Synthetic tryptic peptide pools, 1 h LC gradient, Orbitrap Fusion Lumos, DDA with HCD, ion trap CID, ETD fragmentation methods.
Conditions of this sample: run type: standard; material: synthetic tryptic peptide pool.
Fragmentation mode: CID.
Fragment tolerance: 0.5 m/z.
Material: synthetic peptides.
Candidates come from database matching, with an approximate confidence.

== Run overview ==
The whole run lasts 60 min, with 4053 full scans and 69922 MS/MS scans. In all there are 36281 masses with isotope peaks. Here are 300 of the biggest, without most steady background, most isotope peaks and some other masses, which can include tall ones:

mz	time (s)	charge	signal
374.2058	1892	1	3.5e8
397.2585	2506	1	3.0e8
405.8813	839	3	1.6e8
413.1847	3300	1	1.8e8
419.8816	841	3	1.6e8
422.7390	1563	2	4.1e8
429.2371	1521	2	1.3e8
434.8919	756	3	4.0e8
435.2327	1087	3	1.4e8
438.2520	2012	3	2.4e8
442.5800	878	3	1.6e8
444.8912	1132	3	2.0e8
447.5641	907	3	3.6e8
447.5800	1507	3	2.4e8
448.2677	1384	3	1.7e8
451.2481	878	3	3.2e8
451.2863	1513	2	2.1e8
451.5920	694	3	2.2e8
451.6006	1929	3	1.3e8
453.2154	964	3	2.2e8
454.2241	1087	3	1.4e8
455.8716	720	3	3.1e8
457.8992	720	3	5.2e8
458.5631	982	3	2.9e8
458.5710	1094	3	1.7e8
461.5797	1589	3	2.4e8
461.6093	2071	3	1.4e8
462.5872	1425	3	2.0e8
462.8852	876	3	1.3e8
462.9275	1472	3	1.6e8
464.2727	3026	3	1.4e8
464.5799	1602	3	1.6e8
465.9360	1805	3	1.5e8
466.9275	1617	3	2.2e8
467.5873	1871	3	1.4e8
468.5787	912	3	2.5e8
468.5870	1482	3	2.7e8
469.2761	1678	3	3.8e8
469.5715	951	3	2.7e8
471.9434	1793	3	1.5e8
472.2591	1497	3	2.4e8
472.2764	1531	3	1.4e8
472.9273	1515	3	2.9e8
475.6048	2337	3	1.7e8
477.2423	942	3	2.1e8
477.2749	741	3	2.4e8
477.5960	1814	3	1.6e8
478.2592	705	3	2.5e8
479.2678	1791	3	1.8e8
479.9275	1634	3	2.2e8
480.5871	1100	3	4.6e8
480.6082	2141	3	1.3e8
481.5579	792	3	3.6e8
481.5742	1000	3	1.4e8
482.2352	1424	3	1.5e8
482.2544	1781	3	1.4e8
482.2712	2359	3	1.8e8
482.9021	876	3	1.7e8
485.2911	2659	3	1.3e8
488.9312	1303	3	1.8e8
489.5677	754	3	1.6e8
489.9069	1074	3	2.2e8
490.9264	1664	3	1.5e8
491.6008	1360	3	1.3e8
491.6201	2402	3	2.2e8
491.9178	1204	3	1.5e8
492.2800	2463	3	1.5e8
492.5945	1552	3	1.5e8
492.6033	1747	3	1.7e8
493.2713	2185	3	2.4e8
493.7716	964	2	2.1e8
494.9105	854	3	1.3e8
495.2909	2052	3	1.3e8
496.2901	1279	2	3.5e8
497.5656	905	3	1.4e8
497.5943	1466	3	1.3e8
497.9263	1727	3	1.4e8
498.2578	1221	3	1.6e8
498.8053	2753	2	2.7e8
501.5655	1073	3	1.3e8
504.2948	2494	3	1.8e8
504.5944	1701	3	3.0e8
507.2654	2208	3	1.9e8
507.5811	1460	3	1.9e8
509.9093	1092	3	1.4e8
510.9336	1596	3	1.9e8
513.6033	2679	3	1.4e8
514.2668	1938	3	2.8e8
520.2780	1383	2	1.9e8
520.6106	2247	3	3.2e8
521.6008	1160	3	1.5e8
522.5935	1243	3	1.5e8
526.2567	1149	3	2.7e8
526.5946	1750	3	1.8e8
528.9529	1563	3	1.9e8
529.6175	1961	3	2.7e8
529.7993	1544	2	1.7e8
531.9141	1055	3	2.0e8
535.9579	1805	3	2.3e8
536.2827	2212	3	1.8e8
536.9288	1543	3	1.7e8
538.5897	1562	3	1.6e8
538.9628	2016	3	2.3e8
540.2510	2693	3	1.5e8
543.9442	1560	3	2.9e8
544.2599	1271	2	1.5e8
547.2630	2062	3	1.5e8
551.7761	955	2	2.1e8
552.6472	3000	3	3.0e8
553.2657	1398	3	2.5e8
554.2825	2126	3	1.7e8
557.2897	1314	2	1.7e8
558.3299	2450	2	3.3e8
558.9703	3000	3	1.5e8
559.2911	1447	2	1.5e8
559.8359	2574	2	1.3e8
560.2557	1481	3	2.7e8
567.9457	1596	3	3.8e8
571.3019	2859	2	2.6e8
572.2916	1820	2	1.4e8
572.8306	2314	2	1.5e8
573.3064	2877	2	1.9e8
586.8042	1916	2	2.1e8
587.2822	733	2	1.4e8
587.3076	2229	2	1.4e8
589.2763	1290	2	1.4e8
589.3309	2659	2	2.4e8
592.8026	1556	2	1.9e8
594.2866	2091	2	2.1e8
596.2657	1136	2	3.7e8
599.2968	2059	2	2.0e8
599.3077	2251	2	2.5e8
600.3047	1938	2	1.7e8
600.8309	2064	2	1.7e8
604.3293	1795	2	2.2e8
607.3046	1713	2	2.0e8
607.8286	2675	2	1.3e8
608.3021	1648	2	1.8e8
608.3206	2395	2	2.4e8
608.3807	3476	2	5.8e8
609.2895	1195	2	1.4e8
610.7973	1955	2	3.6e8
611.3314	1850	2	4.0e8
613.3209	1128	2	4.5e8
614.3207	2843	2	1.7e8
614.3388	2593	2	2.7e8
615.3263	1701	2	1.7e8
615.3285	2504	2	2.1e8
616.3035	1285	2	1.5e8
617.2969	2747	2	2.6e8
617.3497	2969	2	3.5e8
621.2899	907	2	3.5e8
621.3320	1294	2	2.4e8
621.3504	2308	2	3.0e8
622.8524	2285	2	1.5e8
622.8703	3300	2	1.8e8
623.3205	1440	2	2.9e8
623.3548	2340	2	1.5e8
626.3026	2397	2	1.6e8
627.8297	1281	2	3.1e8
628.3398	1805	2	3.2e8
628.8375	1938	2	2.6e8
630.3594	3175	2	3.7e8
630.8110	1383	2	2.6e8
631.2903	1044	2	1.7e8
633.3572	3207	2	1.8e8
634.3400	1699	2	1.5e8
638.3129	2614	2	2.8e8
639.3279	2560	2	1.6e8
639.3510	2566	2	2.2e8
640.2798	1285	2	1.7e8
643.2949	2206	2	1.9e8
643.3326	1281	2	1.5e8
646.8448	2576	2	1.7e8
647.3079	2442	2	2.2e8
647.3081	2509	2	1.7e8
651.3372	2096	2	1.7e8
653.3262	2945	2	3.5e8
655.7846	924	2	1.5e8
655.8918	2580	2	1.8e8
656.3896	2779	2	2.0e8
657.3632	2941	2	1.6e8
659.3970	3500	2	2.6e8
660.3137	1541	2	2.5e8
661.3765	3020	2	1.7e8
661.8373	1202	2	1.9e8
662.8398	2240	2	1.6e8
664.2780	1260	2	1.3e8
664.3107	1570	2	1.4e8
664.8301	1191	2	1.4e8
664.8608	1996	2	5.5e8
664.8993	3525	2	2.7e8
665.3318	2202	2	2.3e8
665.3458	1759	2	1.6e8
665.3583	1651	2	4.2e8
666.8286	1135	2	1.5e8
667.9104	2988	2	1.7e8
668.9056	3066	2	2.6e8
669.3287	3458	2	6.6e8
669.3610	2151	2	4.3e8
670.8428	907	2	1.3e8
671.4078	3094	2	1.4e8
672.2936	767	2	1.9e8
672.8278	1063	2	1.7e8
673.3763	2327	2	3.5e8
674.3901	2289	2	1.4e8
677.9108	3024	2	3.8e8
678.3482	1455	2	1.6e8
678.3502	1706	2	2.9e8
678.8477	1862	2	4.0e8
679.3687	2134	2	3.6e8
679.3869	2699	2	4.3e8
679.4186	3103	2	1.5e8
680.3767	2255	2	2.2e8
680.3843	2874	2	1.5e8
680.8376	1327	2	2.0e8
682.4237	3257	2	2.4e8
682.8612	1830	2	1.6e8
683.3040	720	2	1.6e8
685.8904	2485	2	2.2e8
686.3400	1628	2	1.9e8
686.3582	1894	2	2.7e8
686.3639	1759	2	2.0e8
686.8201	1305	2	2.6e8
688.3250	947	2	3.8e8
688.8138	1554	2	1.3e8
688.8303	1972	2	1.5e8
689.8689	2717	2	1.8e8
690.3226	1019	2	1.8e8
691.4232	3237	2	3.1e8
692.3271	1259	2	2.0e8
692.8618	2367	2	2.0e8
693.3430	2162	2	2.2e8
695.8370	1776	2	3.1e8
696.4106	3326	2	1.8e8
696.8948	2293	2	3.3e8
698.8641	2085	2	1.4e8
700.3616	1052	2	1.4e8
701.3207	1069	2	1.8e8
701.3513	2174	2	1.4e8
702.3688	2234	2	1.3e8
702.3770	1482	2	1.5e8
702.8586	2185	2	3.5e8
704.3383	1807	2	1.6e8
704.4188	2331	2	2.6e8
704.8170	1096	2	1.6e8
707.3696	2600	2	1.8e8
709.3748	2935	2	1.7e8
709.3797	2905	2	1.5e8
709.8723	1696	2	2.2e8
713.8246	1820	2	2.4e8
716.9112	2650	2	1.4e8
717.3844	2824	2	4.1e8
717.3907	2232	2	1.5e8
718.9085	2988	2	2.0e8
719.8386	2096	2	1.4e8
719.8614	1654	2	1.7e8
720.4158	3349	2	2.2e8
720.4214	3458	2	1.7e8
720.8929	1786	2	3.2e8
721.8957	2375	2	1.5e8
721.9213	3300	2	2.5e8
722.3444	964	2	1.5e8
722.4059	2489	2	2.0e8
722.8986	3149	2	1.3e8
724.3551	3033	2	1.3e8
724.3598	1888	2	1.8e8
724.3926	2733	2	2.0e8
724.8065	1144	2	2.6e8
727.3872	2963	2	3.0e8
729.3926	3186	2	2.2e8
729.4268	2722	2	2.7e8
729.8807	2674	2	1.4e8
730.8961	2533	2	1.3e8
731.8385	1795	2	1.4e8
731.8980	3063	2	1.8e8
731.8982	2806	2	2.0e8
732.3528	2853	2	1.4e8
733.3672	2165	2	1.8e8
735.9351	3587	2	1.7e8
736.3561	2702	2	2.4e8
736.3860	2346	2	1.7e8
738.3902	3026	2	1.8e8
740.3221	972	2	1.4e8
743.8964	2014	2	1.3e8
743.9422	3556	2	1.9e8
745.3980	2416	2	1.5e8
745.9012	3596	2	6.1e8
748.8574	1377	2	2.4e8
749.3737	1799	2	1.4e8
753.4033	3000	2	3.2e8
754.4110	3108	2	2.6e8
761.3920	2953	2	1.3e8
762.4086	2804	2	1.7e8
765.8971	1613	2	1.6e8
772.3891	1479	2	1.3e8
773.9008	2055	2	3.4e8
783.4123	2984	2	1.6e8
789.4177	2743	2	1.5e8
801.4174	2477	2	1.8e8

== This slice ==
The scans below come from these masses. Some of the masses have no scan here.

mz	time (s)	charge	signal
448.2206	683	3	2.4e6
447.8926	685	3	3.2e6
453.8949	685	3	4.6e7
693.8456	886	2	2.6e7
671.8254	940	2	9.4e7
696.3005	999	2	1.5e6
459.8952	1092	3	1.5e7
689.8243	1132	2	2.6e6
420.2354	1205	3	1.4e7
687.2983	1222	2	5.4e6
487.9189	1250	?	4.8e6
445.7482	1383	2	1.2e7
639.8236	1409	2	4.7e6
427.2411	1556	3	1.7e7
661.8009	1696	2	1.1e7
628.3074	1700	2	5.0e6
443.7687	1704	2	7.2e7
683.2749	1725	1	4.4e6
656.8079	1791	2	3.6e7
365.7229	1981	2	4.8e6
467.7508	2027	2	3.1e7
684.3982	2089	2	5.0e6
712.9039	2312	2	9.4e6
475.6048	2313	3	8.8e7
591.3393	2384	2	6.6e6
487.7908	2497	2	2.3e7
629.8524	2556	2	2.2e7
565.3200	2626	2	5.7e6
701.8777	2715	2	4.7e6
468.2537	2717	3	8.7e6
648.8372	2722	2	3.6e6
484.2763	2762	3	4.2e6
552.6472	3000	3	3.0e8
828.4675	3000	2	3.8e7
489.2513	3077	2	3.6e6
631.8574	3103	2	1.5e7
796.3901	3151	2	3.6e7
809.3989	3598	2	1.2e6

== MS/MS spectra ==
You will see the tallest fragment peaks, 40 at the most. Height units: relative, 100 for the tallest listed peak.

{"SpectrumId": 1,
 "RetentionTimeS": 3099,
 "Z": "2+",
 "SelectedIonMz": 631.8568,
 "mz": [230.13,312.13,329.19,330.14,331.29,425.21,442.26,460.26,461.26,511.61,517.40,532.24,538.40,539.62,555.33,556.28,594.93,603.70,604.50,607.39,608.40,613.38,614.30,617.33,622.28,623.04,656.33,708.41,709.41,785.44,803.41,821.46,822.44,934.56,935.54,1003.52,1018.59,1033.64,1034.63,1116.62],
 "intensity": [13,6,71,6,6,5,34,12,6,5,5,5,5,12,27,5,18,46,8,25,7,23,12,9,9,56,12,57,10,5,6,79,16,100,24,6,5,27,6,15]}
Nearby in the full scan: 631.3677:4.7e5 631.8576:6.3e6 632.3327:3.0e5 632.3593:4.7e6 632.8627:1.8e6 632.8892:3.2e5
Assigned peaks:
y3 331.29
y4 460.26
y5 607.39
y6 708.41
y7 821.46
y8 934.56
y9 1033.64
y9 2+ 517.40
b2 230.13
b3 329.19
b4 442.26
b5 555.33
b6 656.33
b7 803.41
b9 1003.52
b10 1116.62
b3-NH3 312.13
b4-NH3 425.21
b5-NH3 538.40
b7-H2O 785.44
parent-H2O 2+ 623.04
b5 M+1 556.28
y5 M+1 608.40
y6 M+1 709.41
y7 M+1 822.44
y8 M+1 935.54
y9 M+1 1034.63
Likeliest peptide: NDVLLTFEALK 0.99

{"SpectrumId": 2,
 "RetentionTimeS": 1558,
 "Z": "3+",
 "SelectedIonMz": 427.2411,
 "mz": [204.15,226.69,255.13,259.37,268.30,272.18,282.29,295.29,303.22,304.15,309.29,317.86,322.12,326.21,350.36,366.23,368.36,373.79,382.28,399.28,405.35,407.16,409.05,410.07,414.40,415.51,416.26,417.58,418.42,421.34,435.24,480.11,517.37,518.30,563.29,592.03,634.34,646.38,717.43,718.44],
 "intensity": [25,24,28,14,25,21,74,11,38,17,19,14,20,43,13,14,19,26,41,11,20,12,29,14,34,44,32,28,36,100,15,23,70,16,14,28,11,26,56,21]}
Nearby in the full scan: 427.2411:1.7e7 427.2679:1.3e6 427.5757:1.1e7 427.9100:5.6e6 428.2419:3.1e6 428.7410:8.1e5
Assigned peaks:
y2 204.15
y3 303.22
y4 416.26
y5 517.37
y5 2+ 259.37
y6 646.38
y7 717.43
y10 3+ 366.23
y11 2+ 592.03
b3 322.12
b4 435.24
b5 563.29
b5 2+ 282.29
b6 634.34
b6 2+ 317.86
b7 2+ 382.28
y4-NH3 399.28
parent-H2O 3+ 421.34
y5 M+1 518.30
y7 M+1 718.44
Likeliest peptide: PSHLQAETLVGK 0.99

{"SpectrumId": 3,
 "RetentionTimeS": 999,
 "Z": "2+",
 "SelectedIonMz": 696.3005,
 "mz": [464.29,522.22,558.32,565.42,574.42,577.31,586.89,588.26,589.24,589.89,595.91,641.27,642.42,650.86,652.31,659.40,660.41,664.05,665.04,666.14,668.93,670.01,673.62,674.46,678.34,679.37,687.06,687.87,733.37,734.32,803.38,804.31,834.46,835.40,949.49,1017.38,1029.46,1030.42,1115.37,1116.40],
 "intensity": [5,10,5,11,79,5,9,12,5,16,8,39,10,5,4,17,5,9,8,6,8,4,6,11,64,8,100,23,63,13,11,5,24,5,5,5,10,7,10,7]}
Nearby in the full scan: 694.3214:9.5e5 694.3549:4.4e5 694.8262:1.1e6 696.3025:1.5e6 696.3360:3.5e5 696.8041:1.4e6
Assigned peaks:
y4 464.29
y5 565.42
y7 733.37
y8 834.46
y9 949.49
y11 2+ 574.42
b5 558.32
b6 659.40
b6-H2O 641.27
parent-H2O 2+ 687.06
b6-H2O M+1 642.42
b6 M+1 660.41
y7 M+1 734.32
y8 M+1 835.40
Likeliest peptide: EDPTDTPATDSSR 0.90

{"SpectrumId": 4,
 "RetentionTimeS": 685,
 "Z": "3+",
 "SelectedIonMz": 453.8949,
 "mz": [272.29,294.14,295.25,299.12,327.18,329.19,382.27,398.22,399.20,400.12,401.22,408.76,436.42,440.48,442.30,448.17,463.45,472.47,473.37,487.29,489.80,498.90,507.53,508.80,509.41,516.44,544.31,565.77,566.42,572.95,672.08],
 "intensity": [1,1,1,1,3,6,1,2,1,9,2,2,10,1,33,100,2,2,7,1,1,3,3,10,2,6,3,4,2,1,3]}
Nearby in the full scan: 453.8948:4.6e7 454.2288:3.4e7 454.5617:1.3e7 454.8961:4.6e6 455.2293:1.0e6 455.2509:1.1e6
Assigned peaks:
y4 400.12
y6 544.31
y11 2+ 565.77
b4-H2O 398.22
parent-H2O 3+ 448.17
y4 M+1 401.22
Likeliest peptide: QTVSREDGSAGPR 0.99

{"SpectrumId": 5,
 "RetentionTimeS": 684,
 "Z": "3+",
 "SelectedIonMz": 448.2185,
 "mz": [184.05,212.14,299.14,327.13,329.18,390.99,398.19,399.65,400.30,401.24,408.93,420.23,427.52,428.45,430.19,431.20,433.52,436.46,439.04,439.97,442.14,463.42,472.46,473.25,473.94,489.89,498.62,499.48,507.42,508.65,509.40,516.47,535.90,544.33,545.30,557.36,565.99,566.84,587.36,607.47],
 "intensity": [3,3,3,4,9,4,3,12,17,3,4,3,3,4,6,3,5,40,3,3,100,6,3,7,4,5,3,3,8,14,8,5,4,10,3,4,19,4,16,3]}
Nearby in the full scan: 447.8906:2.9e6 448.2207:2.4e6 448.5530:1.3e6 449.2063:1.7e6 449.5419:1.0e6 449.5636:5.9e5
Relative to scan 4, the neutral mass is about 17.03 Da lighter. Recurring here: that scan's y4, y6 and y11 2+.
Assigned peaks:
y3 329.18
y4 400.30
y6 544.33
y10 2+ 516.47
y11 2+ 565.99
parent-H2O 3+ 442.14
y4 M+1 401.24
y6 M+1 545.30
Likeliest peptide: (pyro)-QTVSREDGSAGPR 0.98

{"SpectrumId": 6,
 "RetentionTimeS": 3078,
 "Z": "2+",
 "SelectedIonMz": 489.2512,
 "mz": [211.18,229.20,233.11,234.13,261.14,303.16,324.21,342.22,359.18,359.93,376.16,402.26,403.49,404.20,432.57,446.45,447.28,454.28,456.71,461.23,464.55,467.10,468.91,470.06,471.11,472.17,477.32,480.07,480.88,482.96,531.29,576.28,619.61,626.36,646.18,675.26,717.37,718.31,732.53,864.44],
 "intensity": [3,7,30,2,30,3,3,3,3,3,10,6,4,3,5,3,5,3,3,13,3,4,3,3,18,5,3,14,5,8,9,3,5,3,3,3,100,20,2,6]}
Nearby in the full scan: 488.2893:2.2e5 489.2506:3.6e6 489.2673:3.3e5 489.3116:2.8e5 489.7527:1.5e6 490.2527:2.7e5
Assigned peaks:
y2 303.16
y3 402.26
y4 531.29
y5 717.37
y5 2+ 359.18
y6 864.44
b2 261.14
b3 447.28
b4 576.28
b5 675.26
a2 233.11
parent-H2O 2+ 480.07
y5 M+1 718.31
Likeliest peptide: IFWEVFH 0.99

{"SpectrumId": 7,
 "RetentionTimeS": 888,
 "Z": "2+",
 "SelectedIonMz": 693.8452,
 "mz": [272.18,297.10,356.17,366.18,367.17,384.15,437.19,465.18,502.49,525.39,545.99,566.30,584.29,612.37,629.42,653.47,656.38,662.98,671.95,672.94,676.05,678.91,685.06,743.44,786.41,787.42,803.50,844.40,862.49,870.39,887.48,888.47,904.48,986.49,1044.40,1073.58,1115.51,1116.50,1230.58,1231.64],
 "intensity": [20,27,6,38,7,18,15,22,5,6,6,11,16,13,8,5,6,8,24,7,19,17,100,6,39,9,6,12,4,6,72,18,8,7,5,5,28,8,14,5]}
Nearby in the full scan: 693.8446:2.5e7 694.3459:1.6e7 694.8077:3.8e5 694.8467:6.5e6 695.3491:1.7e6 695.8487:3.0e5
Assigned peaks:
y2 272.18
y5 629.42
y7 803.50
y8 904.48
y9 2+ 502.49
y10 2+ 545.99
b3 297.10
b4 384.15
b6 584.29
b11 1115.51
y4-NH3 525.39
y5-NH3 612.37
y7-NH3 786.41
y8-NH3 887.48
y9-NH3 986.49
y10-NH3 1073.58
b4-H2O 366.18
b5-H2O 465.18
b6-H2O 566.30
a4 356.17
parent-H2O 2+ 685.06
y7-NH3 M+1 787.42
y8-NH3 M+1 888.47
b11 M+1 1116.50
Likeliest peptide: (pyro)-QGQSVTSSSNRPR 0.99

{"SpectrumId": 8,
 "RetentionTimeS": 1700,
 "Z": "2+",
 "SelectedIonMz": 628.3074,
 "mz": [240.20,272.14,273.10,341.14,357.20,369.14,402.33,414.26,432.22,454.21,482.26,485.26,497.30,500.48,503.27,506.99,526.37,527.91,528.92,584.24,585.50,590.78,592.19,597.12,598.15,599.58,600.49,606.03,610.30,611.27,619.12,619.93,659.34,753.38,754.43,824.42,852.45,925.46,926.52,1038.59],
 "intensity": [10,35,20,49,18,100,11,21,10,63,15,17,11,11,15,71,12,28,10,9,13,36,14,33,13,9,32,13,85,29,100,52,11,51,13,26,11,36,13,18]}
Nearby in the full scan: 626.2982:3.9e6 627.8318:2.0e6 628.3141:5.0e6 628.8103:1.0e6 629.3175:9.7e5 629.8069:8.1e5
Assigned peaks:
y5 597.12
y7 753.38
y8 824.42
y9 925.46
y10 1038.59
b4 432.22
b5 503.27
b7 659.34
b4-H2O 414.26
b5-H2O 485.26
parent-H2O 2+ 619.12
y5 M+1 598.15
y7 M+1 754.43
y9 M+1 926.52
Likeliest peptide: GC(cam)LTAGVYESAK 0.99

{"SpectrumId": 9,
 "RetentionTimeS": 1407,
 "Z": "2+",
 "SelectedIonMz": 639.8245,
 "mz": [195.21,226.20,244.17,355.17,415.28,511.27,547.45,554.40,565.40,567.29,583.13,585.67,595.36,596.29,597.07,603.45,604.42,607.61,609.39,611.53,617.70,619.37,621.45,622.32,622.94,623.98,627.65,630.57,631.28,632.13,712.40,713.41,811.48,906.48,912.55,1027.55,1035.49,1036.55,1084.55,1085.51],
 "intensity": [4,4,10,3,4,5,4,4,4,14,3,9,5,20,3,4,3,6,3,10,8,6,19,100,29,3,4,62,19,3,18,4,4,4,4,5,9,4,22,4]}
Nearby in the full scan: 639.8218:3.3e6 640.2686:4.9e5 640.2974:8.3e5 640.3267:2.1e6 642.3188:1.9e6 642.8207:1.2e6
Assigned peaks:
y2 244.17
y6 712.40
y7 811.48
y8 912.55
y9 1027.55
y10 1084.55
y11 2+ 611.53
b2 195.21
b6 567.29
b9 906.48
b10 1035.49
y2-H2O 226.20
y3-H2O 355.17
parent-H2O 2+ 630.57
y6 M+1 713.41
b10 M+1 1036.55
y10 M+1 1085.51
Likeliest peptide: GHGDTVPLEEPK 0.99

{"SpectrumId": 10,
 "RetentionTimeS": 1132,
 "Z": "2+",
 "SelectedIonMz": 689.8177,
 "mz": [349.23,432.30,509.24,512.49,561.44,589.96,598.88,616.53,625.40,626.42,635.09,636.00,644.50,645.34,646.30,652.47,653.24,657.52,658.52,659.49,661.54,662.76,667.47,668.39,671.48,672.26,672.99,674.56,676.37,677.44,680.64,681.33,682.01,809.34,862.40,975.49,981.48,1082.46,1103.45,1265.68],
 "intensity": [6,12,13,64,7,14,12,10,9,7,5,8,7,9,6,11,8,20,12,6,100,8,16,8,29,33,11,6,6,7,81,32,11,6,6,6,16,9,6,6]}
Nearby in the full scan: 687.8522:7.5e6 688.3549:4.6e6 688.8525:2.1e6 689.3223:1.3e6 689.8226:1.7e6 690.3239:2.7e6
Assigned peaks:
y6 661.54
y12 2+ 625.40
y6-NH3 644.50
y12-H2O 2+ 616.53
parent-H2O 2+ 680.64
Likeliest peptide: EEESDAGSSVGRR 0.60; EMEAELEDERK 0.05; something else 0.35
More than one sequence is compatible with the scan.

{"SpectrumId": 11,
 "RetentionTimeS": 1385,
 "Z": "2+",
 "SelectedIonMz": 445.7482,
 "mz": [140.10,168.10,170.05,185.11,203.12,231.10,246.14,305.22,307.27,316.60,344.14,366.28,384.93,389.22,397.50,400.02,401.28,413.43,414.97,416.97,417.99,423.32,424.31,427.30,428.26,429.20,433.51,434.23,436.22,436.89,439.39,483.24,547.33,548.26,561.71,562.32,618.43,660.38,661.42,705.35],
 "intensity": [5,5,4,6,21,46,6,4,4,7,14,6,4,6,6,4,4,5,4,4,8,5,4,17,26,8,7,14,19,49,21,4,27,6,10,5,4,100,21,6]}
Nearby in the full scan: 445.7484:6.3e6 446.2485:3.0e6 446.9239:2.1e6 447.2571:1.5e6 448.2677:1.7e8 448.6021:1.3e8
Assigned peaks:
y3 305.22
y4 434.23
y5 547.33
y6 660.38
b2 231.10
b3 344.14
b4-H2O 439.39
a2 203.12
parent-H2O 2+ 436.89
y5 M+1 548.26
y6 M+1 661.42
Likeliest peptide: TELIESAK 0.98

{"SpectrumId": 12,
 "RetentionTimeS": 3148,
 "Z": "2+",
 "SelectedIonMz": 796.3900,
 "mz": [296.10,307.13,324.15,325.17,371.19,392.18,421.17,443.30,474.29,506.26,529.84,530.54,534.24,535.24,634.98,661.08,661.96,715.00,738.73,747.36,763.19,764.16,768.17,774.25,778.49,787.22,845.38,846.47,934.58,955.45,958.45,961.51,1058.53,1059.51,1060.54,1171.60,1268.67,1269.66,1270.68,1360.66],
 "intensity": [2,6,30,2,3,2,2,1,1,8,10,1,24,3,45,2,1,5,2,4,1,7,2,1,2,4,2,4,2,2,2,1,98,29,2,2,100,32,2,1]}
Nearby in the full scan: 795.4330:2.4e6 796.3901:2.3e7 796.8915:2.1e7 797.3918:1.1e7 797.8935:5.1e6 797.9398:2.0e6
Assigned peaks:
y4 474.29
y6 747.36
y7 846.47
y9 1058.53
y9 2+ 529.84
y11 1268.67
y11 2+ 634.98
y12 2+ 715.00
b2 324.15
b3 421.17
b4 534.24
b7 845.38
b8 958.45
b11 1360.66
b2-NH3 307.13
a2 296.10
a4 506.26
b4 M+1 535.24
y9 M+1 1059.51
y11 M+1 1269.66
Likeliest peptide: YC(cam)PIPDVLC(cam)ELGR 0.99

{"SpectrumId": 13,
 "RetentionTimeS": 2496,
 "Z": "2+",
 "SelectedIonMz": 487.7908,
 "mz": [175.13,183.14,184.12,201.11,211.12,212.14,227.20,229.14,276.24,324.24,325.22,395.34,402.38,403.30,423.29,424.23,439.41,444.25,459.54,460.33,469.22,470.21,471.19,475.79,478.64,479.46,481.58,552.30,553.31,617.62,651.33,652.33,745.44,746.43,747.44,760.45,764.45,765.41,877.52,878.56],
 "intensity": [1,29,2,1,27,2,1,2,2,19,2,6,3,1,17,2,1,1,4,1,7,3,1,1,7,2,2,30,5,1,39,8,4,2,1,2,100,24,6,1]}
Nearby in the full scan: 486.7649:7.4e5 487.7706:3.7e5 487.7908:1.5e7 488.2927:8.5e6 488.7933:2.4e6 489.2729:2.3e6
Assigned peaks:
y1 175.13
y2 276.24
y4 552.30
y5 651.33
y6 764.45
y7 877.52
b2 211.12
b3 324.24
a2 183.14
a4 395.34
y3 or b4 423.29
y4 M+1 553.31
y5 M+1 652.33
y6 M+1 765.41
y7 M+1 878.56
Likeliest peptide: PILVEFTR 0.99

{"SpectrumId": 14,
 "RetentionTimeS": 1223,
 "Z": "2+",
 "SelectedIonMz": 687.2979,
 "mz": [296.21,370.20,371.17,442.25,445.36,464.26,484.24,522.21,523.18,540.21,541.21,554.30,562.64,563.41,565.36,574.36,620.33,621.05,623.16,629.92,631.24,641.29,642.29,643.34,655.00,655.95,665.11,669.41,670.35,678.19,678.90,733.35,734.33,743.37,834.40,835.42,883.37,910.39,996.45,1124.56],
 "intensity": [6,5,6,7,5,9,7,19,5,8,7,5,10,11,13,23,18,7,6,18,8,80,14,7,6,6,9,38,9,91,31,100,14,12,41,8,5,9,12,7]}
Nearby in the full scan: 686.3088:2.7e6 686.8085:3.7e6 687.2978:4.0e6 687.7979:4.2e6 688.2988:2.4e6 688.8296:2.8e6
Assigned peaks:
y4 464.26
y5 565.36
y7 733.35
y8 834.40
y11 2+ 574.36
b5 540.21
b6 641.29
b9 910.39
b5-H2O 522.21
b6-H2O 623.16
a3 296.21
parent-H2O 2+ 678.19
b6 M+1 642.29
y7 M+1 734.33
y8 M+1 835.42
Likeliest peptide: E(-h2o)DPTDTPATDSSR 0.20; ED(-h2o)PTDTPATDSSR 0.15; something else 0.65
The peaks do not settle the modification site.

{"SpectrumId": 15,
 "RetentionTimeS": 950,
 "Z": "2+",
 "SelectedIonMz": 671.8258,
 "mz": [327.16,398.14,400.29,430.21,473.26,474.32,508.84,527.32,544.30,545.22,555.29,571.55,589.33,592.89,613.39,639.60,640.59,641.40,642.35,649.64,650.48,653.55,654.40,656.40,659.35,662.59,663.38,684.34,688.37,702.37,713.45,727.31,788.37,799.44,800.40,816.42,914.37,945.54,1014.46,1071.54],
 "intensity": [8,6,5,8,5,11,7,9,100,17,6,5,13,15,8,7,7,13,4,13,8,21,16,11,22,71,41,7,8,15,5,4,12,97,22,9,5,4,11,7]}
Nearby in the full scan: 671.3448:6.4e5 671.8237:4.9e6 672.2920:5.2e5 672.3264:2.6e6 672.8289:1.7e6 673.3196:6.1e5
Assigned peaks:
y4 400.29
y6 544.30
y7 659.35
y8 788.37
b5 555.29
b6 684.34
b7 799.44
b10 1014.46
b11 1071.54
y7-H2O 641.40
a5 or y6-NH3 527.32
parent-H2O 2+ 662.59
y6 M+1 545.22
b7 M+1 800.40
Likeliest peptide: (pyro)-QTVSREDGSAGPR 0.99

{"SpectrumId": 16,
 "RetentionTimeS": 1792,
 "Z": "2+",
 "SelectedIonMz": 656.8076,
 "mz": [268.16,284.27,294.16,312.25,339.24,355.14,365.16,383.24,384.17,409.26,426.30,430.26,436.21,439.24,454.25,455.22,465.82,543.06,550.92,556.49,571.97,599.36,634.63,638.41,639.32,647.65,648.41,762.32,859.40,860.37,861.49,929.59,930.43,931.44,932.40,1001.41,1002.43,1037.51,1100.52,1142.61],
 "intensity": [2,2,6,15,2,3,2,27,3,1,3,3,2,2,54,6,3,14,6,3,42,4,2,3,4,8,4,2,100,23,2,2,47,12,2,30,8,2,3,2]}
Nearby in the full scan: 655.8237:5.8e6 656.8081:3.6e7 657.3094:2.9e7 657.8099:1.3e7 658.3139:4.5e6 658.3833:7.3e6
Assigned peaks:
y3 439.24
y6 859.40
y6 2+ 430.26
y7 930.43
y7 2+ 465.82
y8 1001.41
y9 1100.52
y9 2+ 550.92
b3 312.25
b4 383.24
b5 454.25
b9 1037.51
b3-H2O 294.16
b4-H2O 365.16
b5-H2O 436.21
a4 355.14
a5 426.30
b4 M+1 384.17
b5 M+1 455.22
y6 M+1 860.37
y7 M+1 931.44
y8 M+1 1002.43
Likeliest peptide: DPVAAPYC(cam)YTR 0.99

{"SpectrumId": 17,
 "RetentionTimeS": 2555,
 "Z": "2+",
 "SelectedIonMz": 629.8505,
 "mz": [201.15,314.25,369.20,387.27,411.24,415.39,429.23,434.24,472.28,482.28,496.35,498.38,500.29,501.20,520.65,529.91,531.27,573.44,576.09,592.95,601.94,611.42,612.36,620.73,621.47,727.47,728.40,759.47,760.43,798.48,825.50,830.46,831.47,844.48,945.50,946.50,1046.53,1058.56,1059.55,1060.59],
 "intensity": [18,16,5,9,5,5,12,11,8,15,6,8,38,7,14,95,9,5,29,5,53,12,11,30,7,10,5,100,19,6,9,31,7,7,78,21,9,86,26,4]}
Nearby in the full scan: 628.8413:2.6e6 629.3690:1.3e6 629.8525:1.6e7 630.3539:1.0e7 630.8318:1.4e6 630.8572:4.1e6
Assigned peaks:
y4 434.24
y7 759.47
y8 830.46
y9 945.50
y10 1058.56
y10 2+ 529.91
b2 201.15
b3 314.25
b4 429.23
b5 500.29
b8 825.50
b4-H2O 411.24
b5-H2O 482.28
a5 472.28
parent-H2O 2+ 620.73
b5 M+1 501.20
y7 M+1 760.43
y8 M+1 831.47
y9 M+1 946.50
y10 M+1 1059.55
Likeliest peptide: SIIDAPDISSLK 0.90

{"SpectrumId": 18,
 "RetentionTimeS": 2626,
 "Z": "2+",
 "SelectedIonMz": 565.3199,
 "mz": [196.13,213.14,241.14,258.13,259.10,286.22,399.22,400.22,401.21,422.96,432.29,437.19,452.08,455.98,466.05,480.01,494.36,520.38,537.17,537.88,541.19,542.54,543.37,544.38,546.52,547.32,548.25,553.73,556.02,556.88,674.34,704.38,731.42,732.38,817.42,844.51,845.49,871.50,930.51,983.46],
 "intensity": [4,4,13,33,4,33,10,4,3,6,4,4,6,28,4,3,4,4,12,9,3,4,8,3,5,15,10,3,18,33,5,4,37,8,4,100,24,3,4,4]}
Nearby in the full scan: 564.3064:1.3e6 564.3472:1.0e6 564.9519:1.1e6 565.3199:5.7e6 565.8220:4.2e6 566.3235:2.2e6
Assigned peaks:
y4 432.29
y6 674.34
y7 731.42
y8 844.51
y8 2+ 422.96
b2 286.22
b3 399.22
b9 983.46
a2 258.13
parent-H2O 2+ 556.02
b3 M+1 400.22
y7 M+1 732.38
y8 M+1 845.49
Likeliest peptide: WVIGLEEGVK 0.99

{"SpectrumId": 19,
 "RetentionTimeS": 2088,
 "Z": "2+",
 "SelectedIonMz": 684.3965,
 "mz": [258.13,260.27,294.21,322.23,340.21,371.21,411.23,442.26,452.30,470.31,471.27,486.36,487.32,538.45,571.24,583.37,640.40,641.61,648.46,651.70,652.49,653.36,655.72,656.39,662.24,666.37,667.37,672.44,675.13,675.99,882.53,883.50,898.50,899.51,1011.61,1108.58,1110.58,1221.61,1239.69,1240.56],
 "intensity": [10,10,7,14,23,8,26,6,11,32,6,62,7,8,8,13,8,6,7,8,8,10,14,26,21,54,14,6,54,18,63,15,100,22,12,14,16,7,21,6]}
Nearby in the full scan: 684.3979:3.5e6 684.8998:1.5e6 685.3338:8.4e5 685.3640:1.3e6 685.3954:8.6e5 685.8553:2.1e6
Assigned peaks:
y2 260.27
y4 486.36
y8 898.50
y9 1011.61
y10 1110.58
y11 1239.69
b2 258.13
b4 470.31
b8 882.53
b10 1108.58
y3-H2O 371.21
y5-H2O 583.37
b3-NH3 340.21
b4-H2O 452.30
a4 442.26
a6 652.49
parent-H2O 2+ 675.13
b4 M+1 471.27
y4 M+1 487.32
b8 M+1 883.50
y8 M+1 899.51
y11 M+1 1240.56
Likeliest peptide: KEVIPISDPELK 0.99

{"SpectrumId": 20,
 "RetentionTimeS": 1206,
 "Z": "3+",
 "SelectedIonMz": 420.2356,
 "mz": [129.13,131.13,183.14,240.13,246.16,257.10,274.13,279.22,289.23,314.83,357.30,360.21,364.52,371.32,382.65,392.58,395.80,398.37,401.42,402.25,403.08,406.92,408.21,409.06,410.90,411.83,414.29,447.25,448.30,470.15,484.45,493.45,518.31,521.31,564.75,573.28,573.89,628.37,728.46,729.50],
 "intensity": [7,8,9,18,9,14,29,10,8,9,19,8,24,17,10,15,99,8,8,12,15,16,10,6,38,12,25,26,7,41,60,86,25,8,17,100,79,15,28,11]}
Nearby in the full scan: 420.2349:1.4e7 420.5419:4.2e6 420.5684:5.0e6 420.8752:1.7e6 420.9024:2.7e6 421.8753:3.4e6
Assigned peaks:
y3 289.23
y4 360.21
y5 447.25
y6 518.31
y8 728.46
y10 2+ 493.45
y11 2+ 573.28
y11 3+ 382.65
b2 274.13
b3 403.08
b5 628.37
b5 2+ 314.83
b6 2+ 371.32
b7 2+ 406.92
b10 2+ 521.31
y1-H2O 129.13
y10-H2O 2+ 484.45
a2 246.16
parent-H2O 3+ 414.29
y5 M+1 448.30
y8 M+1 729.50
Likeliest peptide: LC(cam)EKPLASAAAK 0.99

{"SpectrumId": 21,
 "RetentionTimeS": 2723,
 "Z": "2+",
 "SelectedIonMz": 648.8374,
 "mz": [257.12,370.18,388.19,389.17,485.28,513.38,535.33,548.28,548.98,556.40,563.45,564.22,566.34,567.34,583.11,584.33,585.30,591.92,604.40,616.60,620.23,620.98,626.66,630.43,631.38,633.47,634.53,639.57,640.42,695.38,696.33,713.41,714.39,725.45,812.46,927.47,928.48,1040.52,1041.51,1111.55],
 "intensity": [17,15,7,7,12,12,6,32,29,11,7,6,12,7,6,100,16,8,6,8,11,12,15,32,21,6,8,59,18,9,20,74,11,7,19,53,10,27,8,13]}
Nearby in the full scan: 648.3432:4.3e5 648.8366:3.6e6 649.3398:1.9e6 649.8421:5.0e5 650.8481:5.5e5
Assigned peaks:
y6 713.41
y7 812.46
y8 927.47
y9 1040.52
y10 1111.55
y11 2+ 591.92
b3 257.12
b4 370.18
b5 485.28
b7-NH3 696.33
y10 2+ or a6 556.40
b6-H2O or y5-H2O 566.34
y5 or b6 584.33
b7-H2O or y6-H2O 695.38
parent-H2O 2+ 639.57
y6 M+1 714.39
y8 M+1 928.48
y9 M+1 1041.51
Likeliest peptide: NAALDVEPIHAF 0.99

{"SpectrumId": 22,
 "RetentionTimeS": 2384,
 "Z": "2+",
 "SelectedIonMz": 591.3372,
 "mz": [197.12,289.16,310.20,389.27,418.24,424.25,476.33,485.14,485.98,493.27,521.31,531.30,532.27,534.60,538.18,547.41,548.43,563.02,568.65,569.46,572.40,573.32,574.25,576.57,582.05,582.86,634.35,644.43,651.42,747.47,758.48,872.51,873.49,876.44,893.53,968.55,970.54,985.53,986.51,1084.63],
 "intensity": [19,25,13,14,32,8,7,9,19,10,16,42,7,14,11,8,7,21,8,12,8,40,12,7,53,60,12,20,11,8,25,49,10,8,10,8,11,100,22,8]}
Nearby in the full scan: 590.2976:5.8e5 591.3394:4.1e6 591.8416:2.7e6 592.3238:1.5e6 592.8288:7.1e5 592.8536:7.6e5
Assigned peaks:
y2 289.16
y3 418.24
y4 531.30
y5 644.43
y6 758.48
y7 872.51
y8 985.53
y8 2+ 493.27
y9 1084.63
b2 197.12
b3 310.20
b4 424.25
b5 538.18
b6 651.42
b8 893.53
y8-NH3 968.55
b5-NH3 521.31
b6-NH3 634.35
b7-NH3 747.47
b8-NH3 876.44
parent-H2O 2+ 582.05
y4 M+1 532.27
y7 M+1 873.49
y8 M+1 986.51
Likeliest peptide: PVLNNLLENR 0.99

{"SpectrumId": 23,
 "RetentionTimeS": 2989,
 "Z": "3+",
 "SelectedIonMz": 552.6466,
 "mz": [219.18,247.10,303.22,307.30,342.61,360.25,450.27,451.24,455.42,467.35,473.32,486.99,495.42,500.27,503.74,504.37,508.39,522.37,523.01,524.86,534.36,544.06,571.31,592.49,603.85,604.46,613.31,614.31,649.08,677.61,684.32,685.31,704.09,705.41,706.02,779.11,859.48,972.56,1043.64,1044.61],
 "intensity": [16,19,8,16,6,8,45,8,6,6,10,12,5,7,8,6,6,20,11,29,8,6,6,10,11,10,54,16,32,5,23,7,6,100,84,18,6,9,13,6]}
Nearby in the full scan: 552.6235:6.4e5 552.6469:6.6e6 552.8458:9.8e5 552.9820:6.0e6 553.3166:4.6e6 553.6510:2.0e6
Assigned peaks:
y2 303.22
y3 450.27
y4 613.31
y4 2+ 307.30
y5 684.32
y5 2+ 342.61
y9 2+ 592.49
y10 2+ 649.08
y11 2+ 705.41
y12 2+ 779.11
b2 247.10
b3 360.25
b4 473.32
b7 859.48
b8 972.56
b8 2+ 486.99
b9 1043.64
b9 2+ 522.37
b10 2+ 603.85
b11 2+ 677.61
a2 219.18
y3 M+1 451.24
y4 M+1 614.31
y5 M+1 685.31
b9 M+1 1044.61
Likeliest peptide: VFLLKEELAYFQR 0.99

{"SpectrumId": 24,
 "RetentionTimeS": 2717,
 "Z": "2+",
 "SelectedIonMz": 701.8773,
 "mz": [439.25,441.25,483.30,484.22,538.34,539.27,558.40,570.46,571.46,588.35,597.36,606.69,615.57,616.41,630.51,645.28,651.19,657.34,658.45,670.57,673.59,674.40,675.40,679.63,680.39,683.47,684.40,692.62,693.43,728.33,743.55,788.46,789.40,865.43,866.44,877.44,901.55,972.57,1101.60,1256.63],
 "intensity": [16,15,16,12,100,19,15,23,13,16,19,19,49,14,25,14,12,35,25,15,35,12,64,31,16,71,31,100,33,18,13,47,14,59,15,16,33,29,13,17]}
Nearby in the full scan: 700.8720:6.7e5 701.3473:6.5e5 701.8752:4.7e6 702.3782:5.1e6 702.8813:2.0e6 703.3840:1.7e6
Assigned peaks:
y3 441.25
y4 538.34
y5 675.40
y6 788.46
y7 901.55
y8 972.57
y9 1101.60
b7 728.33
b8 865.43
b11 1256.63
y5-H2O 657.34
b6-H2O 597.36
parent-H2O 2+ 692.62
y4 M+1 539.27
y6 M+1 789.40
b8 M+1 866.44
Likeliest peptide: TAEEALLHPFFK 0.99

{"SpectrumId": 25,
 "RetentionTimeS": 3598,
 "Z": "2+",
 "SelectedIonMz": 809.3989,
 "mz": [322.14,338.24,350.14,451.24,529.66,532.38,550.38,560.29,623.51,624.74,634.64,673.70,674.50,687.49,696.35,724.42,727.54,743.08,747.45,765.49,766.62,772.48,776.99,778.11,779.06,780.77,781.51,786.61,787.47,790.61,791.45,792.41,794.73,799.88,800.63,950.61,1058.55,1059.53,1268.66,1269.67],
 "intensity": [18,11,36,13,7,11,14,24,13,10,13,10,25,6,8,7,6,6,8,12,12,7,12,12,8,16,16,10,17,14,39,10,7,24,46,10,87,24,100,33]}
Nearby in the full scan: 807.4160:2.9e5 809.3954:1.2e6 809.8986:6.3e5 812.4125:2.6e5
Assigned peaks:
y6 747.45
y9 1058.55
y9 2+ 529.66
y11 1268.66
b2 350.14
b4 560.29
b6 772.48
a2 322.14
a4 532.38
parent-H2O 2+ 800.63
y9 M+1 1059.53
y11 M+1 1269.67
Likeliest peptide: (+26)-YC(cam)PIPDVLC(cam)ELGR 0.40; something else 0.60

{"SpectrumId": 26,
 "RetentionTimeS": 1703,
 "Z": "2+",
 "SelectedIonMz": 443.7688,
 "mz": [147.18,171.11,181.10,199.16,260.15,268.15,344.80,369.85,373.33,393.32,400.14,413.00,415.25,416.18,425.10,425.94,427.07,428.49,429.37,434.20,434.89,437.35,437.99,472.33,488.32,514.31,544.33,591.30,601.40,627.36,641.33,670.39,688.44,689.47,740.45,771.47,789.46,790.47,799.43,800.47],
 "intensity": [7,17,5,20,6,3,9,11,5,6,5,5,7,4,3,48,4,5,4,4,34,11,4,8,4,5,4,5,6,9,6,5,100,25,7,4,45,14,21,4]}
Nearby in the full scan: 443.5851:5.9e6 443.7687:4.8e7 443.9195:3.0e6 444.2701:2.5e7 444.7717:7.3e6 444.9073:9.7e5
Assigned peaks:
y1 147.18
y2 260.15
y3 373.33
y4 472.33
y5 601.40
y6 688.44
y6 2+ 344.80
y7 789.46
b2 199.16
b4 415.25
b5 514.31
b6 627.36
b7 740.45
y6-H2O 670.39
y7-H2O 771.47
b2-H2O 181.10
b3-H2O 268.15
a2 171.11
parent-H2O 2+ 434.89
y6 M+1 689.47
y7 M+1 790.47
Likeliest peptide: PTSEVLLK 0.99

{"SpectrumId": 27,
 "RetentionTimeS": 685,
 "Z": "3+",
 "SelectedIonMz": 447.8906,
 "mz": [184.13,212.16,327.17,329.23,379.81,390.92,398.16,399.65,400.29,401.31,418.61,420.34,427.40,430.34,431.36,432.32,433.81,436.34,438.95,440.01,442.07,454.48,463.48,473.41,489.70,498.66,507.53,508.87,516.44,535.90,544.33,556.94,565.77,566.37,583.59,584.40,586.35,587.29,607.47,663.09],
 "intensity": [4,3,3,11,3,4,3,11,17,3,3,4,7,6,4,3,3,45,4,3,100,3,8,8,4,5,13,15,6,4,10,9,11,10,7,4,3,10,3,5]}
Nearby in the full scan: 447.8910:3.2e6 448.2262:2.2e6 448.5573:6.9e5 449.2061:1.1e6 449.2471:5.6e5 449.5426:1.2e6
Assigned peaks: none
Likeliest peptide: unassigned

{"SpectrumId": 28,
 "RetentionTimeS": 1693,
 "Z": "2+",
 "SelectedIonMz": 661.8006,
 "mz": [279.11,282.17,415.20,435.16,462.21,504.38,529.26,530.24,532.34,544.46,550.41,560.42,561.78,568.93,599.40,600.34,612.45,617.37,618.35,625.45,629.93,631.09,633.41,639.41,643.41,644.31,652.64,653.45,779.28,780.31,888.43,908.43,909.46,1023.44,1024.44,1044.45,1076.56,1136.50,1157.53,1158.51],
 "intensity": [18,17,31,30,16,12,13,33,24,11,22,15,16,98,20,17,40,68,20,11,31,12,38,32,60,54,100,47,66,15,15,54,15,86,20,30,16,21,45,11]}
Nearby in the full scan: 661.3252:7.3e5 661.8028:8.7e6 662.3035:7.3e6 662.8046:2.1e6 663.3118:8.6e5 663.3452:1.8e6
Assigned peaks:
y2 279.11
y3 435.16
y4 550.41
y6 779.28
y7 908.43
y8 1023.44
y9 1136.50
y9 2+ 568.93
y10 2+ 612.45
b4 415.20
b8 888.43
b9 1044.45
b10 1157.53
y4-H2O 532.34
b3-H2O 282.17
parent-H2O 2+ 652.64
y6 M+1 780.31
y7 M+1 909.46
y8 M+1 1024.44
b10 M+1 1158.51
Likeliest peptide: VSLDEDNDRLM(ox) 0.99

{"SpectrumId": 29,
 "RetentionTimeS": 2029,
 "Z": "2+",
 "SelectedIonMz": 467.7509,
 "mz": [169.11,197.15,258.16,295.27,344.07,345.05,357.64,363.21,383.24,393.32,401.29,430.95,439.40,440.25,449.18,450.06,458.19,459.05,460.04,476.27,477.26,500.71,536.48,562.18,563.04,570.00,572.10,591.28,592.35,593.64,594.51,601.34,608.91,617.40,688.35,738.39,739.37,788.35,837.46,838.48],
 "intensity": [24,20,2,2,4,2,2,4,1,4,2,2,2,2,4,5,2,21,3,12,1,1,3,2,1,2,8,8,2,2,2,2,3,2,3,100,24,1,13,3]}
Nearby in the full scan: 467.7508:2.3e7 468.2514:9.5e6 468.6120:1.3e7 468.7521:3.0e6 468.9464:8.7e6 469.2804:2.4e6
Assigned peaks:
y3 363.21
y4 476.27
y5 591.28
y6 738.39
y7 837.46
b2 197.15
b3 344.07
b5 572.10
b7 788.35
y4-H2O 458.19
a2 169.11
y4 M+1 477.26
y5 M+1 592.35
y6 M+1 739.37
y7 M+1 838.48
Likeliest peptide: PVFDISEK 0.99

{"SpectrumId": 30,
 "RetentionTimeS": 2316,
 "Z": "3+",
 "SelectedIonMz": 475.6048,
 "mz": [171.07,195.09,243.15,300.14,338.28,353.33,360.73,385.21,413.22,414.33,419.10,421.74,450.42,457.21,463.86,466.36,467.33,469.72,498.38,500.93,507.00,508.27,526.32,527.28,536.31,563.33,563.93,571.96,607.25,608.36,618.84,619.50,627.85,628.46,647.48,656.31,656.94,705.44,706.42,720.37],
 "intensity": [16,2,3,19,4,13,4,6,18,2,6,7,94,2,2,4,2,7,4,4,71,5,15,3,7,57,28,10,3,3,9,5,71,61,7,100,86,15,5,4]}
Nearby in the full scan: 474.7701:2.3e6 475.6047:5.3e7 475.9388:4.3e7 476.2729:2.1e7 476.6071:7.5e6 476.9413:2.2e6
Assigned peaks:
y6 705.44
y6 2+ 353.33
y7 2+ 421.74
y8 2+ 450.42
y9 2+ 507.00
y10 2+ 563.33
y11 2+ 627.85
y12 2+ 656.31
b2 171.07
b3 300.14
b4 413.22
b5 526.32
b7 720.37
b7 2+ 360.73
y11-H2O 2+ 618.84
b5-H2O 508.27
a4 385.21
b4 M+1 414.33
b5 M+1 527.28
y6 M+1 706.42
Likeliest peptide: LGELLGHPSFQVK 0.99

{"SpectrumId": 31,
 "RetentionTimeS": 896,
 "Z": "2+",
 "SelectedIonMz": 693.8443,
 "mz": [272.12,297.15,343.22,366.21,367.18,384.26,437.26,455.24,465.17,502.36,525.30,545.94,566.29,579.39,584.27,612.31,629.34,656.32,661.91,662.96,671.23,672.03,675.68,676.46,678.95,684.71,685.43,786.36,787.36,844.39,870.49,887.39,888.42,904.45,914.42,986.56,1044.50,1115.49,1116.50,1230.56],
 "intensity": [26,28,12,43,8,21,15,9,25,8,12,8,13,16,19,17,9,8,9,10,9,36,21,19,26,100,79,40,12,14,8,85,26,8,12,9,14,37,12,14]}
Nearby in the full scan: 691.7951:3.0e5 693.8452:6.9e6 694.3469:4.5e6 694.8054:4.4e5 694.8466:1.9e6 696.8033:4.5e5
The same precursor as scan 7 and at about the same time. Recurring here: that scan's b4, b6, b11, y2, y5, y8, y9 2+ and y10 2+.
Assigned peaks:
y2 272.12
y5 629.34
y8 904.45
y9 2+ 502.36
y10 2+ 545.94
b3 297.15
b4 384.26
b6 584.27
b7 671.23
b11 1115.49
y4-NH3 525.30
y5-NH3 612.31
y7-NH3 786.36
y8-NH3 887.39
y9-NH3 986.56
b4-H2O 366.21
b5-H2O 465.17
b6-H2O 566.29
a5 455.24
parent-H2O 2+ 684.71
y7-NH3 M+1 787.36
y8-NH3 M+1 888.42
b11 M+1 1116.50
Likeliest peptide: (pyro)-QGQSVTSSSNRPR 0.99

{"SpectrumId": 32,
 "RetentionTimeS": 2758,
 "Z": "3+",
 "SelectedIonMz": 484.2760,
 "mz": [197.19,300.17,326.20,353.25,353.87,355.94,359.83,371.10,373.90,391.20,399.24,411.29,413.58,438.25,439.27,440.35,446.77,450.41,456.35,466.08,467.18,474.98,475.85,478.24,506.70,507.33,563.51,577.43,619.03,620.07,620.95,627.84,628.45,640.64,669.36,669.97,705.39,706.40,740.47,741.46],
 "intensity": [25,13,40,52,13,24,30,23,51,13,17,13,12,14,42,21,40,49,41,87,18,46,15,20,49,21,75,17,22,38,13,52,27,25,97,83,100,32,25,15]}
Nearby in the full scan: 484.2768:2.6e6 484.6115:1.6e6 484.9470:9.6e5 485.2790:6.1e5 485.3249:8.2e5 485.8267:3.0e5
Relative to scan 30, this peptide measures about 26.01 Da heavier. Recurring here: that scan's y6, y6 2+, y8 2+, y9 2+, y10 2+ and y11 2+. Moved by the same mass, divided by the ion's charge: that scan's b2 to 197.19, b3 to 326.20, b4 to 439.27, b7 2+ to 373.90.
Assigned peaks:
y6 705.39
y6 2+ 353.25
y8 2+ 450.41
y9 2+ 506.70
y10 2+ 563.51
y11 2+ 627.84
y12 3+ 438.25
b2 197.19
b3 326.20
b4 439.27
b7 2+ 373.90
b9 2+ 466.08
y11-H2O 2+ 619.03
a4 411.29
parent-H2O 3+ 478.24
y6 M+1 706.40
Likeliest peptide: (+26)-LGELLGHPSFQVK 0.60; something else 0.40

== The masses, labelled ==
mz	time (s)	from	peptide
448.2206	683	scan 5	(pyro)-QTVSREDGSAGPR
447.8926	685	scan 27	no label
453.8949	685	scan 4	QTVSREDGSAGPR
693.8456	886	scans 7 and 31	(pyro)-QGQSVTSSSNRPR
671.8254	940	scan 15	(pyro)-QTVSREDGSAGPR
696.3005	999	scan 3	EDPTDTPATDSSR
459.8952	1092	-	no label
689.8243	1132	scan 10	EEESDAGSSVGRR (uncertain)
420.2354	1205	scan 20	LC(cam)EKPLASAAAK
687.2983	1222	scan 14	E(-h2o)DPTDTPATDSSR (only a guess)
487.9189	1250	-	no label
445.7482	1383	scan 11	TELIESAK
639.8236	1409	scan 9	GHGDTVPLEEPK
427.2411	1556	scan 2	PSHLQAETLVGK
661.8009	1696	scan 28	VSLDEDNDRLM(ox)
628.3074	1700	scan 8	GC(cam)LTAGVYESAK
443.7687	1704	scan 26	PTSEVLLK
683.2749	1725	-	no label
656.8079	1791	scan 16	DPVAAPYC(cam)YTR
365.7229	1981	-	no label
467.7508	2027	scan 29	PVFDISEK
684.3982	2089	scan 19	KEVIPISDPELK
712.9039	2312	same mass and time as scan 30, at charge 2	LGELLGHPSFQVK
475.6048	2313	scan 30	LGELLGHPSFQVK
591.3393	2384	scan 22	PVLNNLLENR
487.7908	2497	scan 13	PILVEFTR
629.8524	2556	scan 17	SIIDAPDISSLK
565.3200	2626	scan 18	WVIGLEEGVK
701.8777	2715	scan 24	TAEEALLHPFFK
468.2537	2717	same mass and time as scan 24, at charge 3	TAEEALLHPFFK
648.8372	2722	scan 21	NAALDVEPIHAF
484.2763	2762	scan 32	(+26)-LGELLGHPSFQVK (uncertain)
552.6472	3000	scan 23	VFLLKEELAYFQR
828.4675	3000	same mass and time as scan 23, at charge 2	VFLLKEELAYFQR
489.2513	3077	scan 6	IFWEVFH
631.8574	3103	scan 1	NDVLLTFEALK
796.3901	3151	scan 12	YC(cam)PIPDVLC(cam)ELGR
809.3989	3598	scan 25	(+26)-YC(cam)PIPDVLC(cam)ELGR (only a guess)